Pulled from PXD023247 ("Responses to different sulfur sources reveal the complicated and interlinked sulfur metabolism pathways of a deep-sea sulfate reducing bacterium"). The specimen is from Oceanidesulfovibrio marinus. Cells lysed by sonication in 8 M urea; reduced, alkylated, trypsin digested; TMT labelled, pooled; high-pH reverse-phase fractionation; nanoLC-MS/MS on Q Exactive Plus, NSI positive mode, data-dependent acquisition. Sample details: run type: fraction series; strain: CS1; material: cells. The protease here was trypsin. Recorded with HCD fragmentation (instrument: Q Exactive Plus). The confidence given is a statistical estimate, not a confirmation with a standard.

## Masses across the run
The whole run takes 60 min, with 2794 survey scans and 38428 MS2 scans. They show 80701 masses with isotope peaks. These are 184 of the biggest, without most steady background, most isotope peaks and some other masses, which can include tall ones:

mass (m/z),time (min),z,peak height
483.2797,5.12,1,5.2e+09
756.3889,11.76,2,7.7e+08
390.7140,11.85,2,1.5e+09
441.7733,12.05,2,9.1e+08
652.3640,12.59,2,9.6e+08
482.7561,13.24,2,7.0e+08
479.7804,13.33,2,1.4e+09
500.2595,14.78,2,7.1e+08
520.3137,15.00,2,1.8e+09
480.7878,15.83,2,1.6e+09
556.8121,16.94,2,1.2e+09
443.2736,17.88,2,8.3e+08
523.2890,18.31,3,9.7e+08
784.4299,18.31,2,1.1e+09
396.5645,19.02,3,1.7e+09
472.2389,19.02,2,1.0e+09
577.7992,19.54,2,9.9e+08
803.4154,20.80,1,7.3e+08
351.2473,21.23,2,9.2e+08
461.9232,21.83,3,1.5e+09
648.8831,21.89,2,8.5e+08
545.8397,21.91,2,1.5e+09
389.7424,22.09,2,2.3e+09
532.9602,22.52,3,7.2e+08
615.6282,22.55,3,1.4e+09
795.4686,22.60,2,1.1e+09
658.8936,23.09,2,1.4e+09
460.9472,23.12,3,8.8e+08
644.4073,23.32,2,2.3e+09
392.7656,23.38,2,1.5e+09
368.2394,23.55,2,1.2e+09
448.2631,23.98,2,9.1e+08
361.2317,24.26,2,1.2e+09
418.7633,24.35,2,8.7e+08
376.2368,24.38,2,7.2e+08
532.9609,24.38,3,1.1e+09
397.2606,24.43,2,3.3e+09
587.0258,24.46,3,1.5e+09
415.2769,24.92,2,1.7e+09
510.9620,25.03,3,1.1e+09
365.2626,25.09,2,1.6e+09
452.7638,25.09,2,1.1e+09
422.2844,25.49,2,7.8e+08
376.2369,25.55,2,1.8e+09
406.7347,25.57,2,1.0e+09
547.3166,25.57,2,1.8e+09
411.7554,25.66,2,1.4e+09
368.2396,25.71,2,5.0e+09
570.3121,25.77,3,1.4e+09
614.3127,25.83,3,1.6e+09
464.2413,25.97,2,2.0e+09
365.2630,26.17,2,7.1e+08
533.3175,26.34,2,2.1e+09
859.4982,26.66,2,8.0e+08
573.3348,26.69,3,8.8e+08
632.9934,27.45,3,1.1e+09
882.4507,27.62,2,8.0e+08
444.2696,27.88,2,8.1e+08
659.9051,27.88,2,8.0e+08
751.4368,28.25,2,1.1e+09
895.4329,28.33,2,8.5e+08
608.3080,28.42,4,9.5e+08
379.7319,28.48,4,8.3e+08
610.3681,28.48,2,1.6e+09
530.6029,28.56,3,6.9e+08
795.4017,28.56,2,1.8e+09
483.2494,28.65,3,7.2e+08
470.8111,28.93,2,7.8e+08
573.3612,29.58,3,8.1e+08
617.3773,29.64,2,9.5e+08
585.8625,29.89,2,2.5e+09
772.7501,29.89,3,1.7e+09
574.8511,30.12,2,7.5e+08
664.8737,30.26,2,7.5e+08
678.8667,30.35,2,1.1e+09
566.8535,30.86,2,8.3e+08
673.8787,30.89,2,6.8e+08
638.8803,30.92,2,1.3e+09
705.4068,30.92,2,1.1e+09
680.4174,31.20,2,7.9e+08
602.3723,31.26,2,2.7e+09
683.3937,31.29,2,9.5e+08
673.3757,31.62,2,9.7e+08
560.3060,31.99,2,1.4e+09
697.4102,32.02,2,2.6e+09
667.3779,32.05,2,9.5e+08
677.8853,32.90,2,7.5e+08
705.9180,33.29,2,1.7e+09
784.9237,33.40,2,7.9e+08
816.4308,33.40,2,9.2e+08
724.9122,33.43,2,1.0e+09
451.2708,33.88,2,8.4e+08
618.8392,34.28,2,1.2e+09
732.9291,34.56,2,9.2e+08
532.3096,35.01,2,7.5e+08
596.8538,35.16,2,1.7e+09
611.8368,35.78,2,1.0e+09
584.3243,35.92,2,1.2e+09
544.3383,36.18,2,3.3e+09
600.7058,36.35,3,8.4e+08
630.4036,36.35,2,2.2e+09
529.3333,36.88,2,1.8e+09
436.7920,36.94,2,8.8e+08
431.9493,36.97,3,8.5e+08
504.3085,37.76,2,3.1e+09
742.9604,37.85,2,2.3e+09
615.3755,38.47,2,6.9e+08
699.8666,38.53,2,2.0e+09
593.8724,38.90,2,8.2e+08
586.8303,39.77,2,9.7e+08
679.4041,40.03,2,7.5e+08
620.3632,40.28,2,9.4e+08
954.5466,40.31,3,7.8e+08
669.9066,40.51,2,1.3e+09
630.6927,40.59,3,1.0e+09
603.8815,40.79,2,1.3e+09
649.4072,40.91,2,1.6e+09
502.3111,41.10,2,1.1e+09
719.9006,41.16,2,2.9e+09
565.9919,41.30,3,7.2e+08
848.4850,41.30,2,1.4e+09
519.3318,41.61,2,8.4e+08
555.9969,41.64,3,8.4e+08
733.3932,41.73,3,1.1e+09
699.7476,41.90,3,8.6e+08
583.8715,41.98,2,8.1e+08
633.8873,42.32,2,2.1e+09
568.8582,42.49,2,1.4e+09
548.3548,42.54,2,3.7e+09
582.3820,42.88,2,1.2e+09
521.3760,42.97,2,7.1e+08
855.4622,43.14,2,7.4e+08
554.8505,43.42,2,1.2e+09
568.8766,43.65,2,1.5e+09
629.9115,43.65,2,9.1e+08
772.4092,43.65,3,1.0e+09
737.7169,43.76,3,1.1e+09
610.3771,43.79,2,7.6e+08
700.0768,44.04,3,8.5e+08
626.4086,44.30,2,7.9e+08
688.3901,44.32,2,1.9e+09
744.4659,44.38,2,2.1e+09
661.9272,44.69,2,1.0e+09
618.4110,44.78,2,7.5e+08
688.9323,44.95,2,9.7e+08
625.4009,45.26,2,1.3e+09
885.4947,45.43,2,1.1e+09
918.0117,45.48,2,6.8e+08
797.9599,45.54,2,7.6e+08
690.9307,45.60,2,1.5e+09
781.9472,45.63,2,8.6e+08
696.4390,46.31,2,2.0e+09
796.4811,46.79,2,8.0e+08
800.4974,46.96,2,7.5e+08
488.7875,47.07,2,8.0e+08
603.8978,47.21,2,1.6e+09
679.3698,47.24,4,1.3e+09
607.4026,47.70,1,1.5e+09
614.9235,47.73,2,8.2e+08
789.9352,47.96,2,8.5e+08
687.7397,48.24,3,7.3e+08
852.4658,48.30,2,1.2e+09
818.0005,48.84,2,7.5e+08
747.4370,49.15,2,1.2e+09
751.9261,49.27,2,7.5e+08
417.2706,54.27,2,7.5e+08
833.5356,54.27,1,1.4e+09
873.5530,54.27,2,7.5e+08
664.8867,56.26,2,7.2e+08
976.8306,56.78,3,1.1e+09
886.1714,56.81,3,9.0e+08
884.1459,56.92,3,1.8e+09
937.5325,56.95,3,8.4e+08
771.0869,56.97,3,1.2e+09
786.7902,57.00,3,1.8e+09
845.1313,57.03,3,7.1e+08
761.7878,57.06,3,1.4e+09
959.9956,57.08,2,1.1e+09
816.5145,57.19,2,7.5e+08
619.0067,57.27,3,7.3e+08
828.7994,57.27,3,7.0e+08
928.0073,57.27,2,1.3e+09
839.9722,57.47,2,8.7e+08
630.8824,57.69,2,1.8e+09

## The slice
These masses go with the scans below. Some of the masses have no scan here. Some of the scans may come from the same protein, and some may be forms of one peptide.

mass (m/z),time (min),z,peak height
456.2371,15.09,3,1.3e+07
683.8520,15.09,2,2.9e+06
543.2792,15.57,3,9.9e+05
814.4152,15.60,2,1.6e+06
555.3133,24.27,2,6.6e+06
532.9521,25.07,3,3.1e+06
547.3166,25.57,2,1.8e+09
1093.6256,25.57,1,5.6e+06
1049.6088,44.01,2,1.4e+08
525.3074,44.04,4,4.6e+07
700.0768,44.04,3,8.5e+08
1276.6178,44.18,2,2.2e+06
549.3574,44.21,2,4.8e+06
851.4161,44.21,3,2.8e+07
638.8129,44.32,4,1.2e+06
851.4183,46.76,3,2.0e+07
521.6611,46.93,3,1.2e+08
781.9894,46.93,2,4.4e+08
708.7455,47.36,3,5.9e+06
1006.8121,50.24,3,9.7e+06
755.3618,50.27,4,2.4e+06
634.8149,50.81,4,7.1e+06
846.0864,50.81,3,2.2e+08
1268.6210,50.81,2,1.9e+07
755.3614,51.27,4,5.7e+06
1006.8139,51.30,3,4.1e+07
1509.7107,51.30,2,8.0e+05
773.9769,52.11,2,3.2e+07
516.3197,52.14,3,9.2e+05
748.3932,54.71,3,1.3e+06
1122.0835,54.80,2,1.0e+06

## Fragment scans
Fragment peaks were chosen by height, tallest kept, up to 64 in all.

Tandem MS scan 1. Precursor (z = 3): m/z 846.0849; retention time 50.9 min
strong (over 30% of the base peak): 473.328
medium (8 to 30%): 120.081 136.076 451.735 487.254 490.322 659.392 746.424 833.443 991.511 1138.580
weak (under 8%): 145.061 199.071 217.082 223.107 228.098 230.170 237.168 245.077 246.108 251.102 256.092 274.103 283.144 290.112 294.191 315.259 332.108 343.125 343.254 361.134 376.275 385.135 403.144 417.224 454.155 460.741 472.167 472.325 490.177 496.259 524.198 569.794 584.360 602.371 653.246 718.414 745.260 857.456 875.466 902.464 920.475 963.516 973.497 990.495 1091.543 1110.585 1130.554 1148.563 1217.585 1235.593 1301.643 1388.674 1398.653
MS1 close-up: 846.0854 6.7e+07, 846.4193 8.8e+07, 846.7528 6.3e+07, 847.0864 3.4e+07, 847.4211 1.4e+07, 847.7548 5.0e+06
Best hit: [TMT6plex]-IFPMDSAFYSGTDESGEPK[TMT6plex], probability 0.99
Protein: ABC transporter substrate-binding protein (DQK91_19555, A0A6P1ZEQ2)
Labelled peaks:
376.275,y1
473.328,y2
237.168,y2^2+
602.371,y3
659.392,y4
746.424,y5
875.466,y6
990.495,y7
1091.543,y8
1148.563,y9
1235.593,y10
1398.653,y11
343.254,b1
490.322,b2
718.414,b4
833.443,b5
920.475,b6
991.511,b7
1138.580,b8
1301.643,b9
1388.674,b10
584.360,y3-H2O
857.456,y6-H2O
1130.554,y9-H2O
1217.585,y10-H2O
902.464,b6-H2O
973.497,b7-H2O
315.259,a1
963.516,a7
1110.585,a8
145.061,internal SG
199.071,internal TD-H2O
217.082,internal TD
223.107,internal YS-CO
228.098,internal SGT-H2O
245.077,internal DE
246.108,internal SGT
251.102,internal YS
256.092,internal DSA-H2O
274.103,internal DSA
332.108,internal DES
361.134,internal SGTD
403.144,internal GTDE
120.081,imm F
136.076,imm Y
230.170,cleaved tag

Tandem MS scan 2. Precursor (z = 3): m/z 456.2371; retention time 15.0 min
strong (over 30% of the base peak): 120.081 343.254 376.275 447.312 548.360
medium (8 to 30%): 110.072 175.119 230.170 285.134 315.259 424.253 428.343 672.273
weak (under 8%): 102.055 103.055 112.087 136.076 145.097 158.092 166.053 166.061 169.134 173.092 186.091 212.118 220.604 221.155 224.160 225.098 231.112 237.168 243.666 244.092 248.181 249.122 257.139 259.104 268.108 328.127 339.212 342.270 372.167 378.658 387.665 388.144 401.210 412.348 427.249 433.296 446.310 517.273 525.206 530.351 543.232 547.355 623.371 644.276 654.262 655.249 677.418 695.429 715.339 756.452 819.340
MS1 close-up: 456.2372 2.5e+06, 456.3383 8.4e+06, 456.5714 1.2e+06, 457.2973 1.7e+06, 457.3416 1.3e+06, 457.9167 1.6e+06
Best hit: FHSGNEFTAK[TMT6plex], probability 0.99
Protein: ABC transporter substrate-binding protein (DQK91_19555, A0A6P1ZEQ2)
Labelled peaks:
376.275,y1
447.312,y2
224.160,y2^2+
548.360,y3
695.429,y4
285.134,b2
372.167,b3
543.232,b5
672.273,b6
819.340,b7
530.351,y3-H2O
677.418,y4-H2O
339.212,y4-H2O^2+
654.262,b6-H2O
655.249,b6-NH3
328.127,b6-NH3^2+
257.139,a2
644.276,a6
145.097,internal TA-CO
173.092,internal TA
225.098,internal HS
231.112,internal FT-H2O
244.092,internal NE
249.122,internal FT
259.104,internal SGN
388.144,internal SGNE
102.055,imm E
110.072,imm H
120.081,imm F
230.170,cleaved tag

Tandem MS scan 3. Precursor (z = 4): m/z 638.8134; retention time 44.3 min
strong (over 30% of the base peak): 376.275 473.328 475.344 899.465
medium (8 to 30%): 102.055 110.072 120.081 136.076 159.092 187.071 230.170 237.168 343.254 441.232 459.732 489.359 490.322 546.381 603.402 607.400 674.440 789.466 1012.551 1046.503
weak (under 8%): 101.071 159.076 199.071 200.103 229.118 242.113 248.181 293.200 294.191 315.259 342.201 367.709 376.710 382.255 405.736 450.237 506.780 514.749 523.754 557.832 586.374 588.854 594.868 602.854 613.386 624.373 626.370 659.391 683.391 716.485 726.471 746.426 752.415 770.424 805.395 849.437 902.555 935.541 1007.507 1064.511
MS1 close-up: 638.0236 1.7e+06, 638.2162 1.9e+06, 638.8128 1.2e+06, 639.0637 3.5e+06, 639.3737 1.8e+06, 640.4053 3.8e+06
Compared with scan 1, this peptide measures about 15.99 Da heavier. Recurring here: scan 1's b1, b2, y1, y2, y2^2+, y4 and y5. Shifted by that mass: scan 1's b5 to 849.437, b7 to 1007.507.
Best hit: [TMT6plex]-IFPM[Oxidation]DSAFYSGTDESGEPK[TMT6plex], probability 0.90
Protein: ABC transporter substrate-binding protein (DQK91_19555, A0A6P1ZEQ2)
Labelled peaks:
376.275,y1
473.328,y2
237.168,y2^2+
659.391,y4
746.426,y5
343.254,b1
490.322,b2
849.437,b5
1007.507,b7
315.259,a1
102.055,imm E
120.081,imm F
136.076,imm Y
230.170,cleaved tag

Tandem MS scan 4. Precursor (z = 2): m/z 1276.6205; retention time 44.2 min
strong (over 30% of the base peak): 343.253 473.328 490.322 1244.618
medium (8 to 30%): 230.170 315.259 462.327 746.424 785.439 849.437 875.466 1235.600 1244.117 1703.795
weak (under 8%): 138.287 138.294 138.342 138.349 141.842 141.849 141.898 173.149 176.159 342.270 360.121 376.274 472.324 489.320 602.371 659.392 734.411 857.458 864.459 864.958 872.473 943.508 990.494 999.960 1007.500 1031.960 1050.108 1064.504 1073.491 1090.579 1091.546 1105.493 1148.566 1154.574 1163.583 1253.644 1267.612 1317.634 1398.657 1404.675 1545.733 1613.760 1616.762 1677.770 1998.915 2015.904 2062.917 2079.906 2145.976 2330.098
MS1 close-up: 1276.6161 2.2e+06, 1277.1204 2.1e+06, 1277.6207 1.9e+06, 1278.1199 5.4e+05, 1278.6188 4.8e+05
The same neutral mass as scan 3, at another charge and at about the same time. Recurring here: scan 3's b1, b2, b5, b7, y1, y2, y4 and y5.
Best hit: [TMT6plex]-IFPM[Oxidation]DSAFYSGTDESGEPK[TMT6plex], probability 0.95
Protein: ABC transporter substrate-binding protein (DQK91_19555, A0A6P1ZEQ2)
Labelled peaks:
376.274,y1
473.328,y2
602.371,y3
659.392,y4
746.424,y5
875.466,y6
990.494,y7
1091.546,y8
1148.566,y9
1235.600,y10
1398.657,y11
1545.733,y12
1616.762,y13
1703.795,y14
2062.917,y17
1031.960,y17^2+
1105.493,y18^2+
343.253,b1
490.322,b2
734.411,b4
849.437,b5
1007.500,b7
1154.574,b8
1317.634,b9
1404.675,b10
1677.770,b13
2079.906,b17
857.458,y6-H2O
1998.915,y17-CH4SO
999.960,y17-CH4SO^2+
2145.976,y18-CH4SO
1073.491,y18-CH4SO^2+
785.439,b5-CH4SO
872.473,b6-CH4SO
943.508,b7-CH4SO
1090.579,b8-CH4SO
1253.644,b9-CH4SO
1613.760,b13-CH4SO
2015.904,b17-CH4SO
315.259,a1
462.327,a2
1244.618,precursor-CH4SO^2+
1267.612,precursor-H2O^2+
360.121,internal PM[Oxidation]D
230.170,cleaved tag

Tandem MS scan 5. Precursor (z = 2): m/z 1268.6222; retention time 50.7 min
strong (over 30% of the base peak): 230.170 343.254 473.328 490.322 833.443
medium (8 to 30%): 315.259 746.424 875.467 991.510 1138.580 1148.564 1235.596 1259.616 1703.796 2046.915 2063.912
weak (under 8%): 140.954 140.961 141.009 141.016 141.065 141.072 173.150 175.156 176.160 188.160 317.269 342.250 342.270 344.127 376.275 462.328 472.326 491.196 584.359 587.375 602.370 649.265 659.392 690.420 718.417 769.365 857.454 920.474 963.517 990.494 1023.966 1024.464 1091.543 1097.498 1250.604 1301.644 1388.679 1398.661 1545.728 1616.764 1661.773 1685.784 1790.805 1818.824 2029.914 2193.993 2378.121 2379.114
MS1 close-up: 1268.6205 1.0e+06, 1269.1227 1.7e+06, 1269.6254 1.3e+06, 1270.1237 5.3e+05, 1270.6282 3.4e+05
Same neutral mass as scan 1, in a different charge state and at about the same time. Recurring here: scan 1's y4, y5, y6, y7, y8, y9, y10 and y11.
Best hit: [TMT6plex]-IFPMDSAFYSGTDESGEPK[TMT6plex], probability 0.99
Protein: ABC transporter substrate-binding protein (DQK91_19555, A0A6P1ZEQ2)
Labelled peaks:
376.275,y1
473.328,y2
602.370,y3
659.392,y4
746.424,y5
875.467,y6
990.494,y7
1091.543,y8
1148.564,y9
1235.596,y10
1398.661,y11
1545.728,y12
1616.764,y13
1703.796,y14
1818.824,y15
2046.915,y17
1023.966,y17^2+
2193.993,y18
1097.498,y18^2+
343.254,b1
490.322,b2
587.375,b3
718.417,b4
833.443,b5
920.474,b6
991.510,b7
1138.580,b8
1301.644,b9
1388.679,b10
1661.773,b13
1790.805,b14
2063.912,b17
584.359,y3-H2O
857.454,y6-H2O
1685.784,y14-H2O
315.259,a1
462.328,a2
690.420,a4
963.517,a7
1259.616,precursor-H2O^2+
344.127,internal PMD
491.196,internal FPMD
649.265,internal PMDSAF
230.170,cleaved tag
1024.464,y17^2+ isotope

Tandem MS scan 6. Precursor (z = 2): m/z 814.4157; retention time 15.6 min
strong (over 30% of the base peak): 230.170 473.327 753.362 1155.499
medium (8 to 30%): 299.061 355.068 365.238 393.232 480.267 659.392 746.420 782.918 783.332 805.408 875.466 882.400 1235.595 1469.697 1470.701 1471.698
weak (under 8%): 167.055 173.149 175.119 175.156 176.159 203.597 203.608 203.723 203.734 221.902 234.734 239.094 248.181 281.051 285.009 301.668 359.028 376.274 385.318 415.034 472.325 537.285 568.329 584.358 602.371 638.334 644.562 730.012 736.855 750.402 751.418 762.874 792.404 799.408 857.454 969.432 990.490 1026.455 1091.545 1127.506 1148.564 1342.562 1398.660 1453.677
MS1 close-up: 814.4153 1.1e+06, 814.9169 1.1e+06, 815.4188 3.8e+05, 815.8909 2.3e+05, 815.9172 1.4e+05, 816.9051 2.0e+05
Relative to scan 5, the neutral mass is about 908.41 Da lighter. Recurring here: that scan's y3, y4, y5, y6, y7, y8, y9 and y10. Shifted by that mass: that scan's b9 to 393.232 (b1 here), b10 to 480.267 (b2 here), b13 to 753.362 (b5 here), b14 to 882.400 (b6 here), b17 to 1155.499 (b9 here).
Best hit: [TMT6plex]-YSGTDESGEPK[TMT6plex], probability 0.99
Protein: ABC transporter substrate-binding protein (DQK91_19555, A0A6P1ZEQ2)
Labelled peaks:
376.274,y1
473.327,y2
602.371,y3
659.392,y4
746.420,y5
875.466,y6
990.490,y7
1091.545,y8
1148.564,y9
1235.595,y10
393.232,b1
480.267,b2
537.285,b3
638.334,b4
753.362,b5
882.400,b6
969.432,b7
1026.455,b8
1155.499,b9
584.358,y3-H2O
857.454,y6-H2O
365.238,a1
1127.506,a9
805.408,precursor-H2O^2+
230.170,cleaved tag

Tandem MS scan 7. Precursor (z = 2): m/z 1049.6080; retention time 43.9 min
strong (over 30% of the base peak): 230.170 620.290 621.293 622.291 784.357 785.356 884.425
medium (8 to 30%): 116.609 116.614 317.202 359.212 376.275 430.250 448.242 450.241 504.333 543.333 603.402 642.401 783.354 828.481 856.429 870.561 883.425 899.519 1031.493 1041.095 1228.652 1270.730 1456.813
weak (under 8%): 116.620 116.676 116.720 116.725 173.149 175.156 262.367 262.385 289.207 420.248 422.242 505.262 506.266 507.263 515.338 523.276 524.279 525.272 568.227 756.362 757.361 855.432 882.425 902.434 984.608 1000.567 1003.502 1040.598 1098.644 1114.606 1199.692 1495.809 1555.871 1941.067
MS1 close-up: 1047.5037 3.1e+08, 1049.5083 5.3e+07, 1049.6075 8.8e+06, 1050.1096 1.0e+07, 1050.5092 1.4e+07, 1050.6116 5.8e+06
Best hit: [TMT6plex]-EAIVWATNNPGIVQK[TMT6plex], probability 0.99
Protein: ABC transporter substrate-binding protein (DQK91_19555, A0A6P1ZEQ2)
Labelled peaks:
376.275,y1
504.333,y2
603.402,y3
870.561,y6
984.608,y7
1098.644,y8
1199.692,y9
1270.730,y10
1456.813,y11
1555.871,y12
359.212,b1
430.250,b2
543.333,b3
642.401,b4
828.481,b5
899.519,b6
1000.567,b7
1114.606,b8
1228.652,b9
1495.809,b12
515.338,a3
1040.598,precursor-H2O^2+
1041.095,precursor-NH3^2+
230.170,cleaved tag

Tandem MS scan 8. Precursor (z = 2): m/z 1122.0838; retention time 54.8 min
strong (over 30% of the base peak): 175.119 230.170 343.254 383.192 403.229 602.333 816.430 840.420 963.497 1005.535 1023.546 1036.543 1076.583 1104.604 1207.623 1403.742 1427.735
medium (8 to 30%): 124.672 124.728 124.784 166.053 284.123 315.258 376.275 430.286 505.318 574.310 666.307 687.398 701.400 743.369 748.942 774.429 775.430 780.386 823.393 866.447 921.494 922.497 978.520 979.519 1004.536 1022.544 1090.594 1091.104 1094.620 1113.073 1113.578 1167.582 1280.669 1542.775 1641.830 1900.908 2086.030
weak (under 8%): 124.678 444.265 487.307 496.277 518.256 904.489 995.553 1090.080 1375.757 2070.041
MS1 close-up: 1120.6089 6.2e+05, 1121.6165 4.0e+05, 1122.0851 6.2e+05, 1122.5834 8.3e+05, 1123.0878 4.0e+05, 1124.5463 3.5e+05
Best hit: [TMT6plex]-LSGDVDFIMPVPPQDLDR, probability 0.99
Protein: ABC transporter substrate-binding protein (DQK91_19555, A0A6P1ZEQ2)
Labelled peaks:
175.119,y1
403.229,y3
518.256,y4
743.369,y6
840.420,y7
1036.543,y9
1167.582,y10
1280.669,y11
1427.735,y12
1641.830,y14
1900.908,y17
343.254,b1
430.286,b2
487.307,b3
602.333,b4
701.400,b5
816.430,b6
963.497,b7
1076.583,b8
1207.623,b9
1403.742,b11
823.393,y7-NH3
315.258,a1
1375.757,a11
1113.073,precursor-H2O^2+
1113.578,precursor-NH3^2+
666.307,internal PPQDLD
230.170,cleaved tag

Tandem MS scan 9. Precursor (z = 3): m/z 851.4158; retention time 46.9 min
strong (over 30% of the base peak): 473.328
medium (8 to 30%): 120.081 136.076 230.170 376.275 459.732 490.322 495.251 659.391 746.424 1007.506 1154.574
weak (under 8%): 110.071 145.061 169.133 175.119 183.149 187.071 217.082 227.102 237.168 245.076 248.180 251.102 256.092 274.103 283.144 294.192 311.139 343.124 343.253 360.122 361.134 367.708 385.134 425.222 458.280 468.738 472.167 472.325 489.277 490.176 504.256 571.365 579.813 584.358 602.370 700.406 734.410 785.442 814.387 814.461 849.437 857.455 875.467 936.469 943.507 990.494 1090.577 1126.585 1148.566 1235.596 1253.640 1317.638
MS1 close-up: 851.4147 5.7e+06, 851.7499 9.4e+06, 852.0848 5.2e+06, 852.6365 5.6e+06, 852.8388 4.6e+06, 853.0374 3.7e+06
Same neutral mass as scan 4, at another charge, but 3 min later. The peaks in common include scan 4's y2, y3, y4, y5, y6, y7, y9 and y10.
Best hit: [TMT6plex]-IFPM[Oxidation]DSAFYSGTDESGEPK[TMT6plex], probability 0.99
Protein: ABC transporter substrate-binding protein (DQK91_19555, A0A6P1ZEQ2)
Labelled peaks:
376.275,y1
473.328,y2
237.168,y2^2+
602.370,y3
659.391,y4
746.424,y5
875.467,y6
990.494,y7
1148.566,y9
1235.596,y10
343.253,b1
490.322,b2
734.410,b4
849.437,b5
936.469,b6
1007.506,b7
1154.574,b8
1317.638,b9
584.358,y3-H2O
857.455,y6-H2O
785.442,b5-CH4SO
943.507,b7-CH4SO
1090.577,b8-CH4SO
1253.640,b9-CH4SO
1126.585,a8
145.061,internal SG
187.071,internal GE
217.082,internal TD
227.102,internal EP
245.076,internal DE
251.102,internal YS
256.092,internal DSA-H2O
274.103,internal DSA
283.144,internal FY-CO
311.139,internal FY
360.122,internal PM[Oxidation]D
361.134,internal SGTD
120.081,imm F
136.076,imm Y
230.170,cleaved tag

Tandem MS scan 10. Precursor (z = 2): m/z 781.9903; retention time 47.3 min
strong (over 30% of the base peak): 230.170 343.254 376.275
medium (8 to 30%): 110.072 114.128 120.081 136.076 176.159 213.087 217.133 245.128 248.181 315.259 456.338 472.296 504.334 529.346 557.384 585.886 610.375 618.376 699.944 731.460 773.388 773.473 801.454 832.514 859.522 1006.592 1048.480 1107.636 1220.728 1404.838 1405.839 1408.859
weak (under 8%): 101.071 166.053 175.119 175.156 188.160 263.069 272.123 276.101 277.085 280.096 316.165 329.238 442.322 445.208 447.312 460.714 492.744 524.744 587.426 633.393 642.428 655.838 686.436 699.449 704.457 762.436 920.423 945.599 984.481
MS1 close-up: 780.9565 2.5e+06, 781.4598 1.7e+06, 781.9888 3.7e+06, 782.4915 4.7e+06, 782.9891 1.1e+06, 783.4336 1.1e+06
Best hit: [TMT6plex]-IITFQLNQK[TMT6plex], probability 0.99
Protein: ABC transporter substrate-binding protein (DQK91_19555, A0A6P1ZEQ2)
Labelled peaks:
376.275,y1
504.334,y2
618.376,y3
731.460,y4
859.522,y5
1006.592,y6
1107.636,y7
1220.728,y8
343.254,b1
456.338,b2
557.384,b3
704.457,b4
832.514,b5
945.599,b6
315.259,a1
773.473,precursor-NH3^2+
101.071,imm Q
120.081,imm F
230.170,cleaved tag

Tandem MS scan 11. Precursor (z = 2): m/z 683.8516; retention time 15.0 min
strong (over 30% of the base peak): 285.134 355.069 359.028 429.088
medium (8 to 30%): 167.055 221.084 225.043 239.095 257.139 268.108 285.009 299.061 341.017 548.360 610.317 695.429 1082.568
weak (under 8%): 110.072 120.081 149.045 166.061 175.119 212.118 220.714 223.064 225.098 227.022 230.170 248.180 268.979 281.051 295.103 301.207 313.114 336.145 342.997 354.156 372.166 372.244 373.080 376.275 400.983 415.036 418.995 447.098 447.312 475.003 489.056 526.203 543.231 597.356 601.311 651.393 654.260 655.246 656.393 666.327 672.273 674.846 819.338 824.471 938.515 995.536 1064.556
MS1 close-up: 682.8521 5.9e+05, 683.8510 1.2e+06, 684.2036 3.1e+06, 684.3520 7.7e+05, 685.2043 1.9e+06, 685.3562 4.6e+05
Same neutral mass as scan 2, at another charge and at about the same time. Recurring here: scan 2's b3, b5, b6, b7, y1, y2, y3 and y4.
Best hit: FHSGNEFTAK[TMT6plex], probability 0.99
Protein: ABC transporter substrate-binding protein (DQK91_19555, A0A6P1ZEQ2)
Labelled peaks:
376.275,y1
447.312,y2
548.360,y3
695.429,y4
824.471,y5
938.515,y6
995.536,y7
1082.568,y8
610.317,y9^2+
285.134,b2
372.166,b3
543.231,b5
672.273,b6
819.338,b7
1064.556,y8-H2O
601.311,y9-H2O^2+
354.156,b3-H2O
526.203,b5-NH3
654.260,b6-H2O
655.246,b6-NH3
257.139,a2
674.846,precursor-H2O^2+
110.072,imm H
120.081,imm F
230.170,cleaved tag

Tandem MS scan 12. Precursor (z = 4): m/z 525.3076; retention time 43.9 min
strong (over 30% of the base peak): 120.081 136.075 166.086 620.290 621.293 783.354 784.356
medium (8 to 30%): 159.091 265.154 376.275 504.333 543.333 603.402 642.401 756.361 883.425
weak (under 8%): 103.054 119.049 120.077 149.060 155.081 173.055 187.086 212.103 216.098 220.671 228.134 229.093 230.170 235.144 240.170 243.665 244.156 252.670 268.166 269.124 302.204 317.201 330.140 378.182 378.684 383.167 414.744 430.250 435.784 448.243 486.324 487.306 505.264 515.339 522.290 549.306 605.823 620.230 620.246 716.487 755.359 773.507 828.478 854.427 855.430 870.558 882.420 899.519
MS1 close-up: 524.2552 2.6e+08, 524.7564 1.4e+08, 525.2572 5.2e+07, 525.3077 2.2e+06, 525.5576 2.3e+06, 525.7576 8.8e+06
Same neutral mass as scan 7, in a different charge state and at about the same time. Recurring here: scan 7's b3, b4, b5, b6, y1, y2, y3 and y6.
Best hit: [TMT6plex]-EAIVWATNNPGIVQK[TMT6plex], probability 0.99
Protein: ABC transporter substrate-binding protein (DQK91_19555, A0A6P1ZEQ2)
Labelled peaks:
376.275,y1
504.333,y2
252.670,y2^2+
603.402,y3
302.204,y3^2+
716.487,y4
773.507,y5
870.558,y6
435.784,y6^2+
430.250,b2
543.333,b3
642.401,b4
828.478,b5
899.519,b6
486.324,y2-H2O
487.306,y2-NH3
244.156,y2-NH3^2+
515.339,a3
159.091,imm W
230.170,cleaved tag

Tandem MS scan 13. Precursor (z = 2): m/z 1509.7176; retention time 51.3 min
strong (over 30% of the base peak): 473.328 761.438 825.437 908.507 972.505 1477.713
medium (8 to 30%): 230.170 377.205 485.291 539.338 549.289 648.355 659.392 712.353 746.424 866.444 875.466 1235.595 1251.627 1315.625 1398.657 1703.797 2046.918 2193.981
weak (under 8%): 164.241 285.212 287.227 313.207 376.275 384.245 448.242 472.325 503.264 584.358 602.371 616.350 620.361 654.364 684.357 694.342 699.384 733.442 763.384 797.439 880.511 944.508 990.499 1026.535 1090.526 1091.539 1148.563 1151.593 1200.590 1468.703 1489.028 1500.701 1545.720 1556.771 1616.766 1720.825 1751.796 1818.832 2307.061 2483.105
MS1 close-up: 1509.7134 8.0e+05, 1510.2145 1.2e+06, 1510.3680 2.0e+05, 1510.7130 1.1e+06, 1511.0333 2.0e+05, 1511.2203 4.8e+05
Relative to scan 4, this peptide measures about 466.19 Da heavier. The peaks in common include that scan's y7, y8, y9, y10, y11, y12, y13 and y14. Shifted by that mass: scan 4's b4 to 1200.590 (b8 here), b5 to 1315.625 (b9 here).
Best hit: [TMT6plex]-M[Oxidation]ATYIFPMDSAFYSGTDESGEPK[TMT6plex], probability 0.99
Protein: ABC transporter substrate-binding protein (DQK91_19555, A0A6P1ZEQ2)
Labelled peaks:
376.275,y1
473.328,y2
602.371,y3
659.392,y4
746.424,y5
875.466,y6
990.499,y7
1091.539,y8
1148.563,y9
1235.595,y10
1398.657,y11
1545.720,y12
1616.766,y13
1703.797,y14
1818.832,y15
2046.918,y17
2193.981,y18
2307.061,y19
377.205,b1
448.242,b2
549.289,b3
712.353,b4
825.437,b5
972.505,b6
1200.590,b8
1315.625,b9
584.358,y3-H2O
384.245,b2-CH4SO
485.291,b3-CH4SO
648.355,b4-CH4SO
694.342,b4-H2O
761.438,b5-CH4SO
908.507,b6-CH4SO
1251.627,b9-CH4SO
1556.771,b12-CH4SO
684.357,a4
797.439,a5
944.508,a6
1477.713,precursor-CH4SO^2+
1500.701,precursor-H2O^2+
230.170,cleaved tag

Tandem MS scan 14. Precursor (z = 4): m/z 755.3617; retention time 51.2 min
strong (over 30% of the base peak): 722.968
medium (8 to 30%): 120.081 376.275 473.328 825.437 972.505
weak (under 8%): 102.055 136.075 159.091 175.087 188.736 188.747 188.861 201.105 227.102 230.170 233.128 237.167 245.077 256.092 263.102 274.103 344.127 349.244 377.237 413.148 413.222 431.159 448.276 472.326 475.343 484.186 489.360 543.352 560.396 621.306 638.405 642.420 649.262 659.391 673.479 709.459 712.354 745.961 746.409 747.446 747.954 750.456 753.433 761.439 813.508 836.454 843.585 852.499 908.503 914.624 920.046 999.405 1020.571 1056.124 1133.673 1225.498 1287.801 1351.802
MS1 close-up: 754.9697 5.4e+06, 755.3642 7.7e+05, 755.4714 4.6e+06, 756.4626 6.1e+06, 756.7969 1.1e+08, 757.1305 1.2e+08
Same neutral mass as scan 13, at another charge and at about the same time. Recurring here: that scan's b4, b5, b6, y1, y2 and y4.
Best hit: [TMT6plex]-M[Oxidation]ATYIFPMDSAFYSGTDESGEPK[TMT6plex], probability 0.90
Protein: ABC transporter substrate-binding protein (DQK91_19555, A0A6P1ZEQ2)
Labelled peaks:
376.275,y1
473.328,y2
237.167,y2^2+
659.391,y4
712.354,b4
825.437,b5
972.505,b6
761.439,b5-CH4SO
908.503,b6-CH4SO
256.092,internal DSA-H2O
274.103,internal DSA
344.127,internal PMD
431.159,internal PMDS
649.262,internal PMDSAF
102.055,imm E
120.081,imm F
136.075,imm Y
230.170,cleaved tag

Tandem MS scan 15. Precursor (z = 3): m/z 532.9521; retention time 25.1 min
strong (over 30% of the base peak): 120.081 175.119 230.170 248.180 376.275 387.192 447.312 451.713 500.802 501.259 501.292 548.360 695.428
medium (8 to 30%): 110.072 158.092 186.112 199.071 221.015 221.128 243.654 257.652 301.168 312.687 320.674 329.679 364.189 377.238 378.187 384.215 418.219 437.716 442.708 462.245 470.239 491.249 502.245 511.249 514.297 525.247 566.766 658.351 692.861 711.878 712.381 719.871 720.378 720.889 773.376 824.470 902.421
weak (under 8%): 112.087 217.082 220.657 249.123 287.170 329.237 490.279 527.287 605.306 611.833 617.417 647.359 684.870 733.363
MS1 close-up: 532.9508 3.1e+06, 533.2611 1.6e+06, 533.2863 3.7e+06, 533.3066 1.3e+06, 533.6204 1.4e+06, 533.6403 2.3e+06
Against scan 2, the neutral mass is about 230.14 Da heavier. Shared peaks include that scan's y1, y2, y3 and y4. Shifted by that mass: scan 2's b5 to 773.376, b6 to 902.421.
Best hit: [TMT6plex]-FHSGN[Deamidated]EFTAK[TMT6plex], probability 0.99
Protein: ABC transporter substrate-binding protein (DQK91_19555, A0A6P1ZEQ2)
Labelled peaks:
376.275,y1
447.312,y2
548.360,y3
695.428,y4
824.470,y5
377.238,b1
514.297,b2
257.652,b2^2+
301.168,b3^2+
658.351,b4
329.679,b4^2+
773.376,b5
387.192,b5^2+
902.421,b6
451.713,b6^2+
525.247,b7^2+
320.674,b4-H2O^2+
378.187,b5-H2O^2+
442.708,b6-H2O^2+
566.766,b8-H2O^2+
221.128,internal FT-CO
249.123,internal FT
110.072,imm H
120.081,imm F
230.170,cleaved tag

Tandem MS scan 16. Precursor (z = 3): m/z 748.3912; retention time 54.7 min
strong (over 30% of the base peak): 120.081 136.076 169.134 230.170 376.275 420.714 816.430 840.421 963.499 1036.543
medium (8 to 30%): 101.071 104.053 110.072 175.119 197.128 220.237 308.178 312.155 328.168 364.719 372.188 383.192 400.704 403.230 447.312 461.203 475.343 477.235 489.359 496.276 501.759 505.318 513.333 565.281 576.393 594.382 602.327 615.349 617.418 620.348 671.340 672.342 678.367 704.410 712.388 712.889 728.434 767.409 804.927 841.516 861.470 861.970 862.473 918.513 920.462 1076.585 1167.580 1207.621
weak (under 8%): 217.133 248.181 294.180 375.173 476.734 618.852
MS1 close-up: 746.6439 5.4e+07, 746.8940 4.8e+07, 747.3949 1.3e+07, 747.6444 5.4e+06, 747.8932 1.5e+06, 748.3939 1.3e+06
The same neutral mass as scan 8, at another charge and at about the same time. Shared peaks include scan 8's b7, b8, b9, y1, y3, y7, y9 and y10.
Best hit: [TMT6plex]-LSGDVDFIMPVPPQDLDR, probability 0.99
Protein: ABC transporter substrate-binding protein (DQK91_19555, A0A6P1ZEQ2)
Labelled peaks:
175.119,y1
403.230,y3
372.188,y6^2+
840.421,y7
420.714,y7^2+
1036.543,y9
1167.580,y10
816.430,b6
963.499,b7
1076.585,b8
1207.621,b9
169.134,internal PV-CO
197.128,internal PV
294.180,internal PVP
328.168,internal MPV
101.071,imm Q
104.053,imm M
120.081,imm F
230.170,cleaved tag

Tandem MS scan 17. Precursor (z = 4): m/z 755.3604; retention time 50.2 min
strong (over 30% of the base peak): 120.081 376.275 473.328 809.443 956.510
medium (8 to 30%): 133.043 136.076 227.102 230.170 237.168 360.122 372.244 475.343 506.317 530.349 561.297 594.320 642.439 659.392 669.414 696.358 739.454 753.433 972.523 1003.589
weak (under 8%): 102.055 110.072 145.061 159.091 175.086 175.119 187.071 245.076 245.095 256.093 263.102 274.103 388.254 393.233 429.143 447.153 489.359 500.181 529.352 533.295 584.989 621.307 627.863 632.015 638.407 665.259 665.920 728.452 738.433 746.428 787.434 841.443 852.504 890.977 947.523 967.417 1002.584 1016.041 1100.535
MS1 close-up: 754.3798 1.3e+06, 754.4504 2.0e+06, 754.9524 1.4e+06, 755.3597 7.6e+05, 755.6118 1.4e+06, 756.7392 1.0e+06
Same precursor as scan 14. A modification may sit on another residue here, which would move the fragments between the two sites. The peaks in common include that scan's y1, y2, y2^2+ and y4.
Best hit: [TMT6plex]-MATYIFPM[Oxidation]DSAFYSGTDESGEPK[TMT6plex], probability 0.90
Protein: ABC transporter substrate-binding protein (DQK91_19555, A0A6P1ZEQ2)
Labelled peaks:
376.275,y1
473.328,y2
237.168,y2^2+
659.392,y4
746.428,y5
533.295,b3
696.358,b4
809.443,b5
956.510,b6
145.061,internal SG
187.071,internal GE
227.102,internal EP
245.076,internal DE
245.095,internal PM[Oxidation]
256.093,internal DSA-H2O
274.103,internal DSA
360.122,internal PM[Oxidation]D
447.153,internal PM[Oxidation]DS
665.259,internal PM[Oxidation]DSAF
102.055,imm E
120.081,imm F
136.076,imm Y
230.170,cleaved tag

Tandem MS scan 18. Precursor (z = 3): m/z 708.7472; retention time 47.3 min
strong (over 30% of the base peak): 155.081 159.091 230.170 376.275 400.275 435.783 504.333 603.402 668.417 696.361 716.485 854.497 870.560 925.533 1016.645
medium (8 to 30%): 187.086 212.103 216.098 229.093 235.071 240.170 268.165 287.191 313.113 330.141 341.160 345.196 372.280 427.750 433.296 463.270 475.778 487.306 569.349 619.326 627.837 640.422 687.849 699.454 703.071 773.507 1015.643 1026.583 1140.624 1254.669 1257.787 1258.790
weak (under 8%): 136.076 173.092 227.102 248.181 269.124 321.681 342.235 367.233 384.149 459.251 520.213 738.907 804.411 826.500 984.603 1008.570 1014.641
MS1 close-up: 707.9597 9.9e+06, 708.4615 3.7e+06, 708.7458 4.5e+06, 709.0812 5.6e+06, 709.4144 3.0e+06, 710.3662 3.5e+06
Compared with scan 7, the neutral mass is about 26.02 Da heavier. The peaks in common include that scan's y1, y2, y3, y6 and y7. Shifted by that mass: scan 7's b3 to 569.349 (b5 here), b4 to 668.417 (b6 here), b5 to 854.497 (b7 here), b6 to 925.533 (b8 here), b7 to 1026.583 (b9 here).
Best hit: VREAIVWATNNPGIVQK[TMT6plex], probability 0.90
Protein: ABC transporter substrate-binding protein (DQK91_19555, A0A6P1ZEQ2)
Labelled peaks:
376.275,y1
504.333,y2
603.402,y3
716.485,y4
773.507,y5
870.560,y6
435.783,y6^2+
984.603,y7
569.349,b5
668.417,b6
854.497,b7
427.750,b7^2+
925.533,b8
463.270,b8^2+
1026.583,b9
1140.624,b10
1254.669,b11
627.837,b11^2+
487.306,y2-NH3
699.454,y4-NH3
1008.570,b9-H2O
619.326,b11-NH3^2+
696.361,b13-NH3^2+
640.422,a6
826.500,a7
703.071,precursor-NH3^3+
155.081,internal PG
173.092,internal AT
212.103,internal NP
216.098,internal TN
229.093,internal NN
268.165,internal PGI
269.124,internal NPG
330.141,internal TNN
159.091,imm W
230.170,cleaved tag

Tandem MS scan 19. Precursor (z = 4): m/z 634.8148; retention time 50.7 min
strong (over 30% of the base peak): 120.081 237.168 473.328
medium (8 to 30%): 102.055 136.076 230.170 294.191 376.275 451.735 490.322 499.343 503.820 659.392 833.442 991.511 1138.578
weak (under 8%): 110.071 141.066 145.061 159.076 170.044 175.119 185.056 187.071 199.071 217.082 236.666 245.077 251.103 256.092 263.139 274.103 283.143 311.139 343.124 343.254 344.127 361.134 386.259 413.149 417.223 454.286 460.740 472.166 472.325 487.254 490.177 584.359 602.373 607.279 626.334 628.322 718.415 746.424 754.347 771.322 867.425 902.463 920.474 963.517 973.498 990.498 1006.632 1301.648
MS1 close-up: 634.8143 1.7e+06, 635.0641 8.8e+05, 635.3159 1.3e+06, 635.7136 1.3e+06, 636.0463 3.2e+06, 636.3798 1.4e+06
The same neutral mass as scan 5, in a different charge state and at about the same time. Shared peaks include scan 5's b8, b9, y1, y2, y3, y4, y5 and y7.
Best hit: [TMT6plex]-IFPMDSAFYSGTDESGEPK[TMT6plex], probability 0.99
Protein: ABC transporter substrate-binding protein (DQK91_19555, A0A6P1ZEQ2)
Labelled peaks:
376.275,y1
473.328,y2
237.168,y2^2+
602.373,y3
659.392,y4
746.424,y5
990.498,y7
343.254,b1
490.322,b2
718.415,b4
833.442,b5
920.474,b6
991.511,b7
1138.578,b8
1301.648,b9
584.359,y3-H2O
902.463,b6-H2O
973.498,b7-H2O
963.517,a7
141.066,internal SA-H2O
145.061,internal SG
159.076,internal SA
187.071,internal GE
199.071,internal TD-H2O
217.082,internal TD
245.077,internal DE
251.103,internal YS
256.092,internal DSA-H2O
274.103,internal DSA
283.143,internal FY-CO
311.139,internal FY
344.127,internal PMD
361.134,internal SGTD
102.055,imm E
120.081,imm F
136.076,imm Y
230.170,cleaved tag

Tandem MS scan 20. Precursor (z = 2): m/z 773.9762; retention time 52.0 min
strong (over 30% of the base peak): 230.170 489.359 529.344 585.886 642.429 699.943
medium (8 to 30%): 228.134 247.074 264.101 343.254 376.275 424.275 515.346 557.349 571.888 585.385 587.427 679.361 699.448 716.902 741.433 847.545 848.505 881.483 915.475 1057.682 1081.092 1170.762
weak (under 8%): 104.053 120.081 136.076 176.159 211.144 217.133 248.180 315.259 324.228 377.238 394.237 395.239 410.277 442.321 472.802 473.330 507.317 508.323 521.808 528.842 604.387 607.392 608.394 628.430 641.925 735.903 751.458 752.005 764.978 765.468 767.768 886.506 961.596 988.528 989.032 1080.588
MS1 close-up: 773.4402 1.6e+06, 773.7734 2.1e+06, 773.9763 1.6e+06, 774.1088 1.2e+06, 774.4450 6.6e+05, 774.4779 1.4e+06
Best hit: [TMT6plex]-K[TMT6plex]PYPLLLNM, probability 0.99
Protein: ABC transporter substrate-binding protein (DQK91_19555, A0A6P1ZEQ2)
Labelled peaks:
264.101,y2
587.427,b1
847.545,b3
472.802,b4^2+
1057.682,b5
529.344,b5^2+
1170.762,b6
585.886,b6^2+
642.429,b7^2+
699.448,b8^2+
247.074,y2-NH3
765.468,precursor-NH3^2+
211.144,internal PL
228.134,internal LN
324.228,internal PLL
104.053,imm M
136.076,imm Y
230.170,cleaved tag

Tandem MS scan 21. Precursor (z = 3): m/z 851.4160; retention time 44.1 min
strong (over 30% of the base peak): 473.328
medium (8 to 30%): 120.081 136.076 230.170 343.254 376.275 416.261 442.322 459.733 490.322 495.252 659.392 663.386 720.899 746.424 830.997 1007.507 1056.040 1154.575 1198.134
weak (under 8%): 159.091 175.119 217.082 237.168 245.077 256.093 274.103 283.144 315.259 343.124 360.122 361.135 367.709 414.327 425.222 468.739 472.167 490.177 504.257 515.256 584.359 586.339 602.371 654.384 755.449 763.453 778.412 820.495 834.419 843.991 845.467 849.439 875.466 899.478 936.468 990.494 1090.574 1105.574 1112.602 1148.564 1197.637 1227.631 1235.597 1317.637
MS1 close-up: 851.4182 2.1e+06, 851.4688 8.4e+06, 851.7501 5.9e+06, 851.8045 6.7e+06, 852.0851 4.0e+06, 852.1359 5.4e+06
Same neutral mass as scan 4, at another charge and at about the same time. The peaks in common include that scan's y2, y3, y4, y5, y6, y7, y9 and y10.
Best hit: [TMT6plex]-IFPM[Oxidation]DSAFYSGTDESGEPK[TMT6plex], probability 0.98
Protein: ABC transporter substrate-binding protein (DQK91_19555, A0A6P1ZEQ2)
Labelled peaks:
376.275,y1
473.328,y2
237.168,y2^2+
602.371,y3
659.392,y4
746.424,y5
875.466,y6
990.494,y7
1148.564,y9
1235.597,y10
343.254,b1
490.322,b2
849.439,b5
936.468,b6
1007.507,b7
1154.575,b8
1317.637,b9
584.359,y3-H2O
1090.574,b8-CH4SO
315.259,a1
217.082,internal TD
245.077,internal DE
256.093,internal DSA-H2O
274.103,internal DSA
360.122,internal PM[Oxidation]D
361.135,internal SGTD
120.081,imm F
136.076,imm Y
230.170,cleaved tag

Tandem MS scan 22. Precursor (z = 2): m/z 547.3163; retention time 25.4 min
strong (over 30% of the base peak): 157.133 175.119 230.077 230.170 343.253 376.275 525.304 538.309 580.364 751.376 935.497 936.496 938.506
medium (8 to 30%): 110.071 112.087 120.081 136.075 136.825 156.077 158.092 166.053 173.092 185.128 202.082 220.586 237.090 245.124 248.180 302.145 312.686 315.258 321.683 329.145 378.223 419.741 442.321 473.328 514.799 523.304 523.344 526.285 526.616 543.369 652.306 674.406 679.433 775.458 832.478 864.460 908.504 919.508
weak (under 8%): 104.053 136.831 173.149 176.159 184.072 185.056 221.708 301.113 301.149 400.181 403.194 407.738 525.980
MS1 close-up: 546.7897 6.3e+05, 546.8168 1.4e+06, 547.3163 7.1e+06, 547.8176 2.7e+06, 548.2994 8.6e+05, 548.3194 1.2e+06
Best hit: [TMT6plex]-LVTMTGSR, probability 0.99
Protein: ABC transporter substrate-binding protein (DQK91_19555, A0A6P1ZEQ2)
Labelled peaks:
175.119,y1
652.306,y6
751.376,y7
343.253,b1
442.321,b2
543.369,b3
674.406,b4
775.458,b5
832.478,b6
919.508,b7
158.092,y1-NH3
245.124,y2-NH3
302.145,y3-NH3
403.194,y4-NH3
315.258,a1
538.309,precursor-H2O^2+
104.053,imm M
112.087,imm R-NH3
230.170,cleaved tag

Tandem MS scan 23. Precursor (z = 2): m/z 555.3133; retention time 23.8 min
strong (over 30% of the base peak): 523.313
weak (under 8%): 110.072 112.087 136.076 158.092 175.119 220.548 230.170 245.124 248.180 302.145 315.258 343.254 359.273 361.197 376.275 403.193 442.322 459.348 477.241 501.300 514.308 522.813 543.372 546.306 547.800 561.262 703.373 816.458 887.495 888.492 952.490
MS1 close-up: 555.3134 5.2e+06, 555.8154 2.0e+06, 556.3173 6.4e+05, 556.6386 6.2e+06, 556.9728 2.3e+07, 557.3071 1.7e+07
Relative to scan 22, this peptide measures about 15.99 Da heavier. The peaks in common include scan 22's b1, b2, b3 and y1.
Best hit: [TMT6plex]-LVTM[Oxidation]TGSR, probability 0.90
Protein: ABC transporter substrate-binding protein (DQK91_19555, A0A6P1ZEQ2)
Labelled peaks:
175.119,y1
343.254,b1
442.322,b2
543.372,b3
158.092,y1-NH3
245.124,y2-NH3
302.145,y3-NH3
403.193,y4-NH3
703.373,y7-CH4SO
315.258,a1
523.313,precursor-CH4SO^2+
546.306,precursor-H2O^2+
112.087,imm R-NH3
230.170,cleaved tag

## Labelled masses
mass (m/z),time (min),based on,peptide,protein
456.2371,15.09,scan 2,FHSGNEFTAK[TMT6plex],ABC transporter substrate-binding protein (A0A6P1ZEQ2)
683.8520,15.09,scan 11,FHSGNEFTAK[TMT6plex],ABC transporter substrate-binding protein (A0A6P1ZEQ2)
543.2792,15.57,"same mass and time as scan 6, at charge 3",[TMT6plex]-YSGTDESGEPK[TMT6plex],ABC transporter substrate-binding protein (A0A6P1ZEQ2)
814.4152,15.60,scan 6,[TMT6plex]-YSGTDESGEPK[TMT6plex],ABC transporter substrate-binding protein (A0A6P1ZEQ2)
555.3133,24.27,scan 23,[TMT6plex]-LVTM[Oxidation]TGSR,ABC transporter substrate-binding protein (A0A6P1ZEQ2)
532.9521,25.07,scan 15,[TMT6plex]-FHSGN[Deamidated]EFTAK[TMT6plex],ABC transporter substrate-binding protein (A0A6P1ZEQ2)
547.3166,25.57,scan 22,[TMT6plex]-LVTMTGSR,ABC transporter substrate-binding protein (A0A6P1ZEQ2)
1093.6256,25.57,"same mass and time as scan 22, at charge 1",[TMT6plex]-LVTMTGSR,ABC transporter substrate-binding protein (A0A6P1ZEQ2)
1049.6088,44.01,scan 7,[TMT6plex]-EAIVWATNNPGIVQK[TMT6plex],ABC transporter substrate-binding protein (A0A6P1ZEQ2)
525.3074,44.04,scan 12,[TMT6plex]-EAIVWATNNPGIVQK[TMT6plex],ABC transporter substrate-binding protein (A0A6P1ZEQ2)
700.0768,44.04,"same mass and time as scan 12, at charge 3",[TMT6plex]-EAIVWATNNPGIVQK[TMT6plex],ABC transporter substrate-binding protein (A0A6P1ZEQ2)
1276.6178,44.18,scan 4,[TMT6plex]-IFPM[Oxidation]DSAFYSGTDESGEPK[TMT6plex],ABC transporter substrate-binding protein (A0A6P1ZEQ2)
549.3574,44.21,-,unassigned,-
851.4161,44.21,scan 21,[TMT6plex]-IFPM[Oxidation]DSAFYSGTDESGEPK[TMT6plex],ABC transporter substrate-binding protein (A0A6P1ZEQ2)
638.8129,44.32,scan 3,[TMT6plex]-IFPM[Oxidation]DSAFYSGTDESGEPK[TMT6plex],ABC transporter substrate-binding protein (A0A6P1ZEQ2)
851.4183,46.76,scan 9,[TMT6plex]-IFPM[Oxidation]DSAFYSGTDESGEPK[TMT6plex],ABC transporter substrate-binding protein (A0A6P1ZEQ2)
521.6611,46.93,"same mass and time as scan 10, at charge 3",[TMT6plex]-IITFQLNQK[TMT6plex],ABC transporter substrate-binding protein (A0A6P1ZEQ2)
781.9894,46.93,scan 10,[TMT6plex]-IITFQLNQK[TMT6plex],ABC transporter substrate-binding protein (A0A6P1ZEQ2)
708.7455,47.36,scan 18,VREAIVWATNNPGIVQK[TMT6plex],ABC transporter substrate-binding protein (A0A6P1ZEQ2)
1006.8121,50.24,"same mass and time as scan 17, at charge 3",[TMT6plex]-MATYIFPM[Oxidation]DSAFYSGTDESGEPK[TMT6plex],ABC transporter substrate-binding protein (A0A6P1ZEQ2)
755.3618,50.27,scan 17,[TMT6plex]-MATYIFPM[Oxidation]DSAFYSGTDESGEPK[TMT6plex],ABC transporter substrate-binding protein (A0A6P1ZEQ2)
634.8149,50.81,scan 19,[TMT6plex]-IFPMDSAFYSGTDESGEPK[TMT6plex],ABC transporter substrate-binding protein (A0A6P1ZEQ2)
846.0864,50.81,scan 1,[TMT6plex]-IFPMDSAFYSGTDESGEPK[TMT6plex],ABC transporter substrate-binding protein (A0A6P1ZEQ2)
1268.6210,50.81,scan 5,[TMT6plex]-IFPMDSAFYSGTDESGEPK[TMT6plex],ABC transporter substrate-binding protein (A0A6P1ZEQ2)
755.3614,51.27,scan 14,[TMT6plex]-M[Oxidation]ATYIFPMDSAFYSGTDESGEPK[TMT6plex],ABC transporter substrate-binding protein (A0A6P1ZEQ2)
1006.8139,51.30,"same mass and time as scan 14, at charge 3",[TMT6plex]-M[Oxidation]ATYIFPMDSAFYSGTDESGEPK[TMT6plex],ABC transporter substrate-binding protein (A0A6P1ZEQ2)
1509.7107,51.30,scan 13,[TMT6plex]-M[Oxidation]ATYIFPMDSAFYSGTDESGEPK[TMT6plex],ABC transporter substrate-binding protein (A0A6P1ZEQ2)
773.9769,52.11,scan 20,[TMT6plex]-K[TMT6plex]PYPLLLNM,ABC transporter substrate-binding protein (A0A6P1ZEQ2)
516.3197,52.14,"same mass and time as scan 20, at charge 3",[TMT6plex]-K[TMT6plex]PYPLLLNM,ABC transporter substrate-binding protein (A0A6P1ZEQ2)
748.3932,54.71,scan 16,[TMT6plex]-LSGDVDFIMPVPPQDLDR,ABC transporter substrate-binding protein (A0A6P1ZEQ2)
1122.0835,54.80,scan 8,[TMT6plex]-LSGDVDFIMPVPPQDLDR,ABC transporter substrate-binding protein (A0A6P1ZEQ2)

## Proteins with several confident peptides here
- Scans 1, 2, 3, 4, 5, 6, 7, 8, 9, 10, 11, 12, 13, 14, 15, 16, 17, 18, 19, 20, 21, 22 and 23: 10 peptides of ABC transporter substrate-binding protein (DQK91_19555, A0A6P1ZEQ2). These scans cover residues 92-101, 140-170, 238-255, 264-280 and 290-306 of its 516 residues.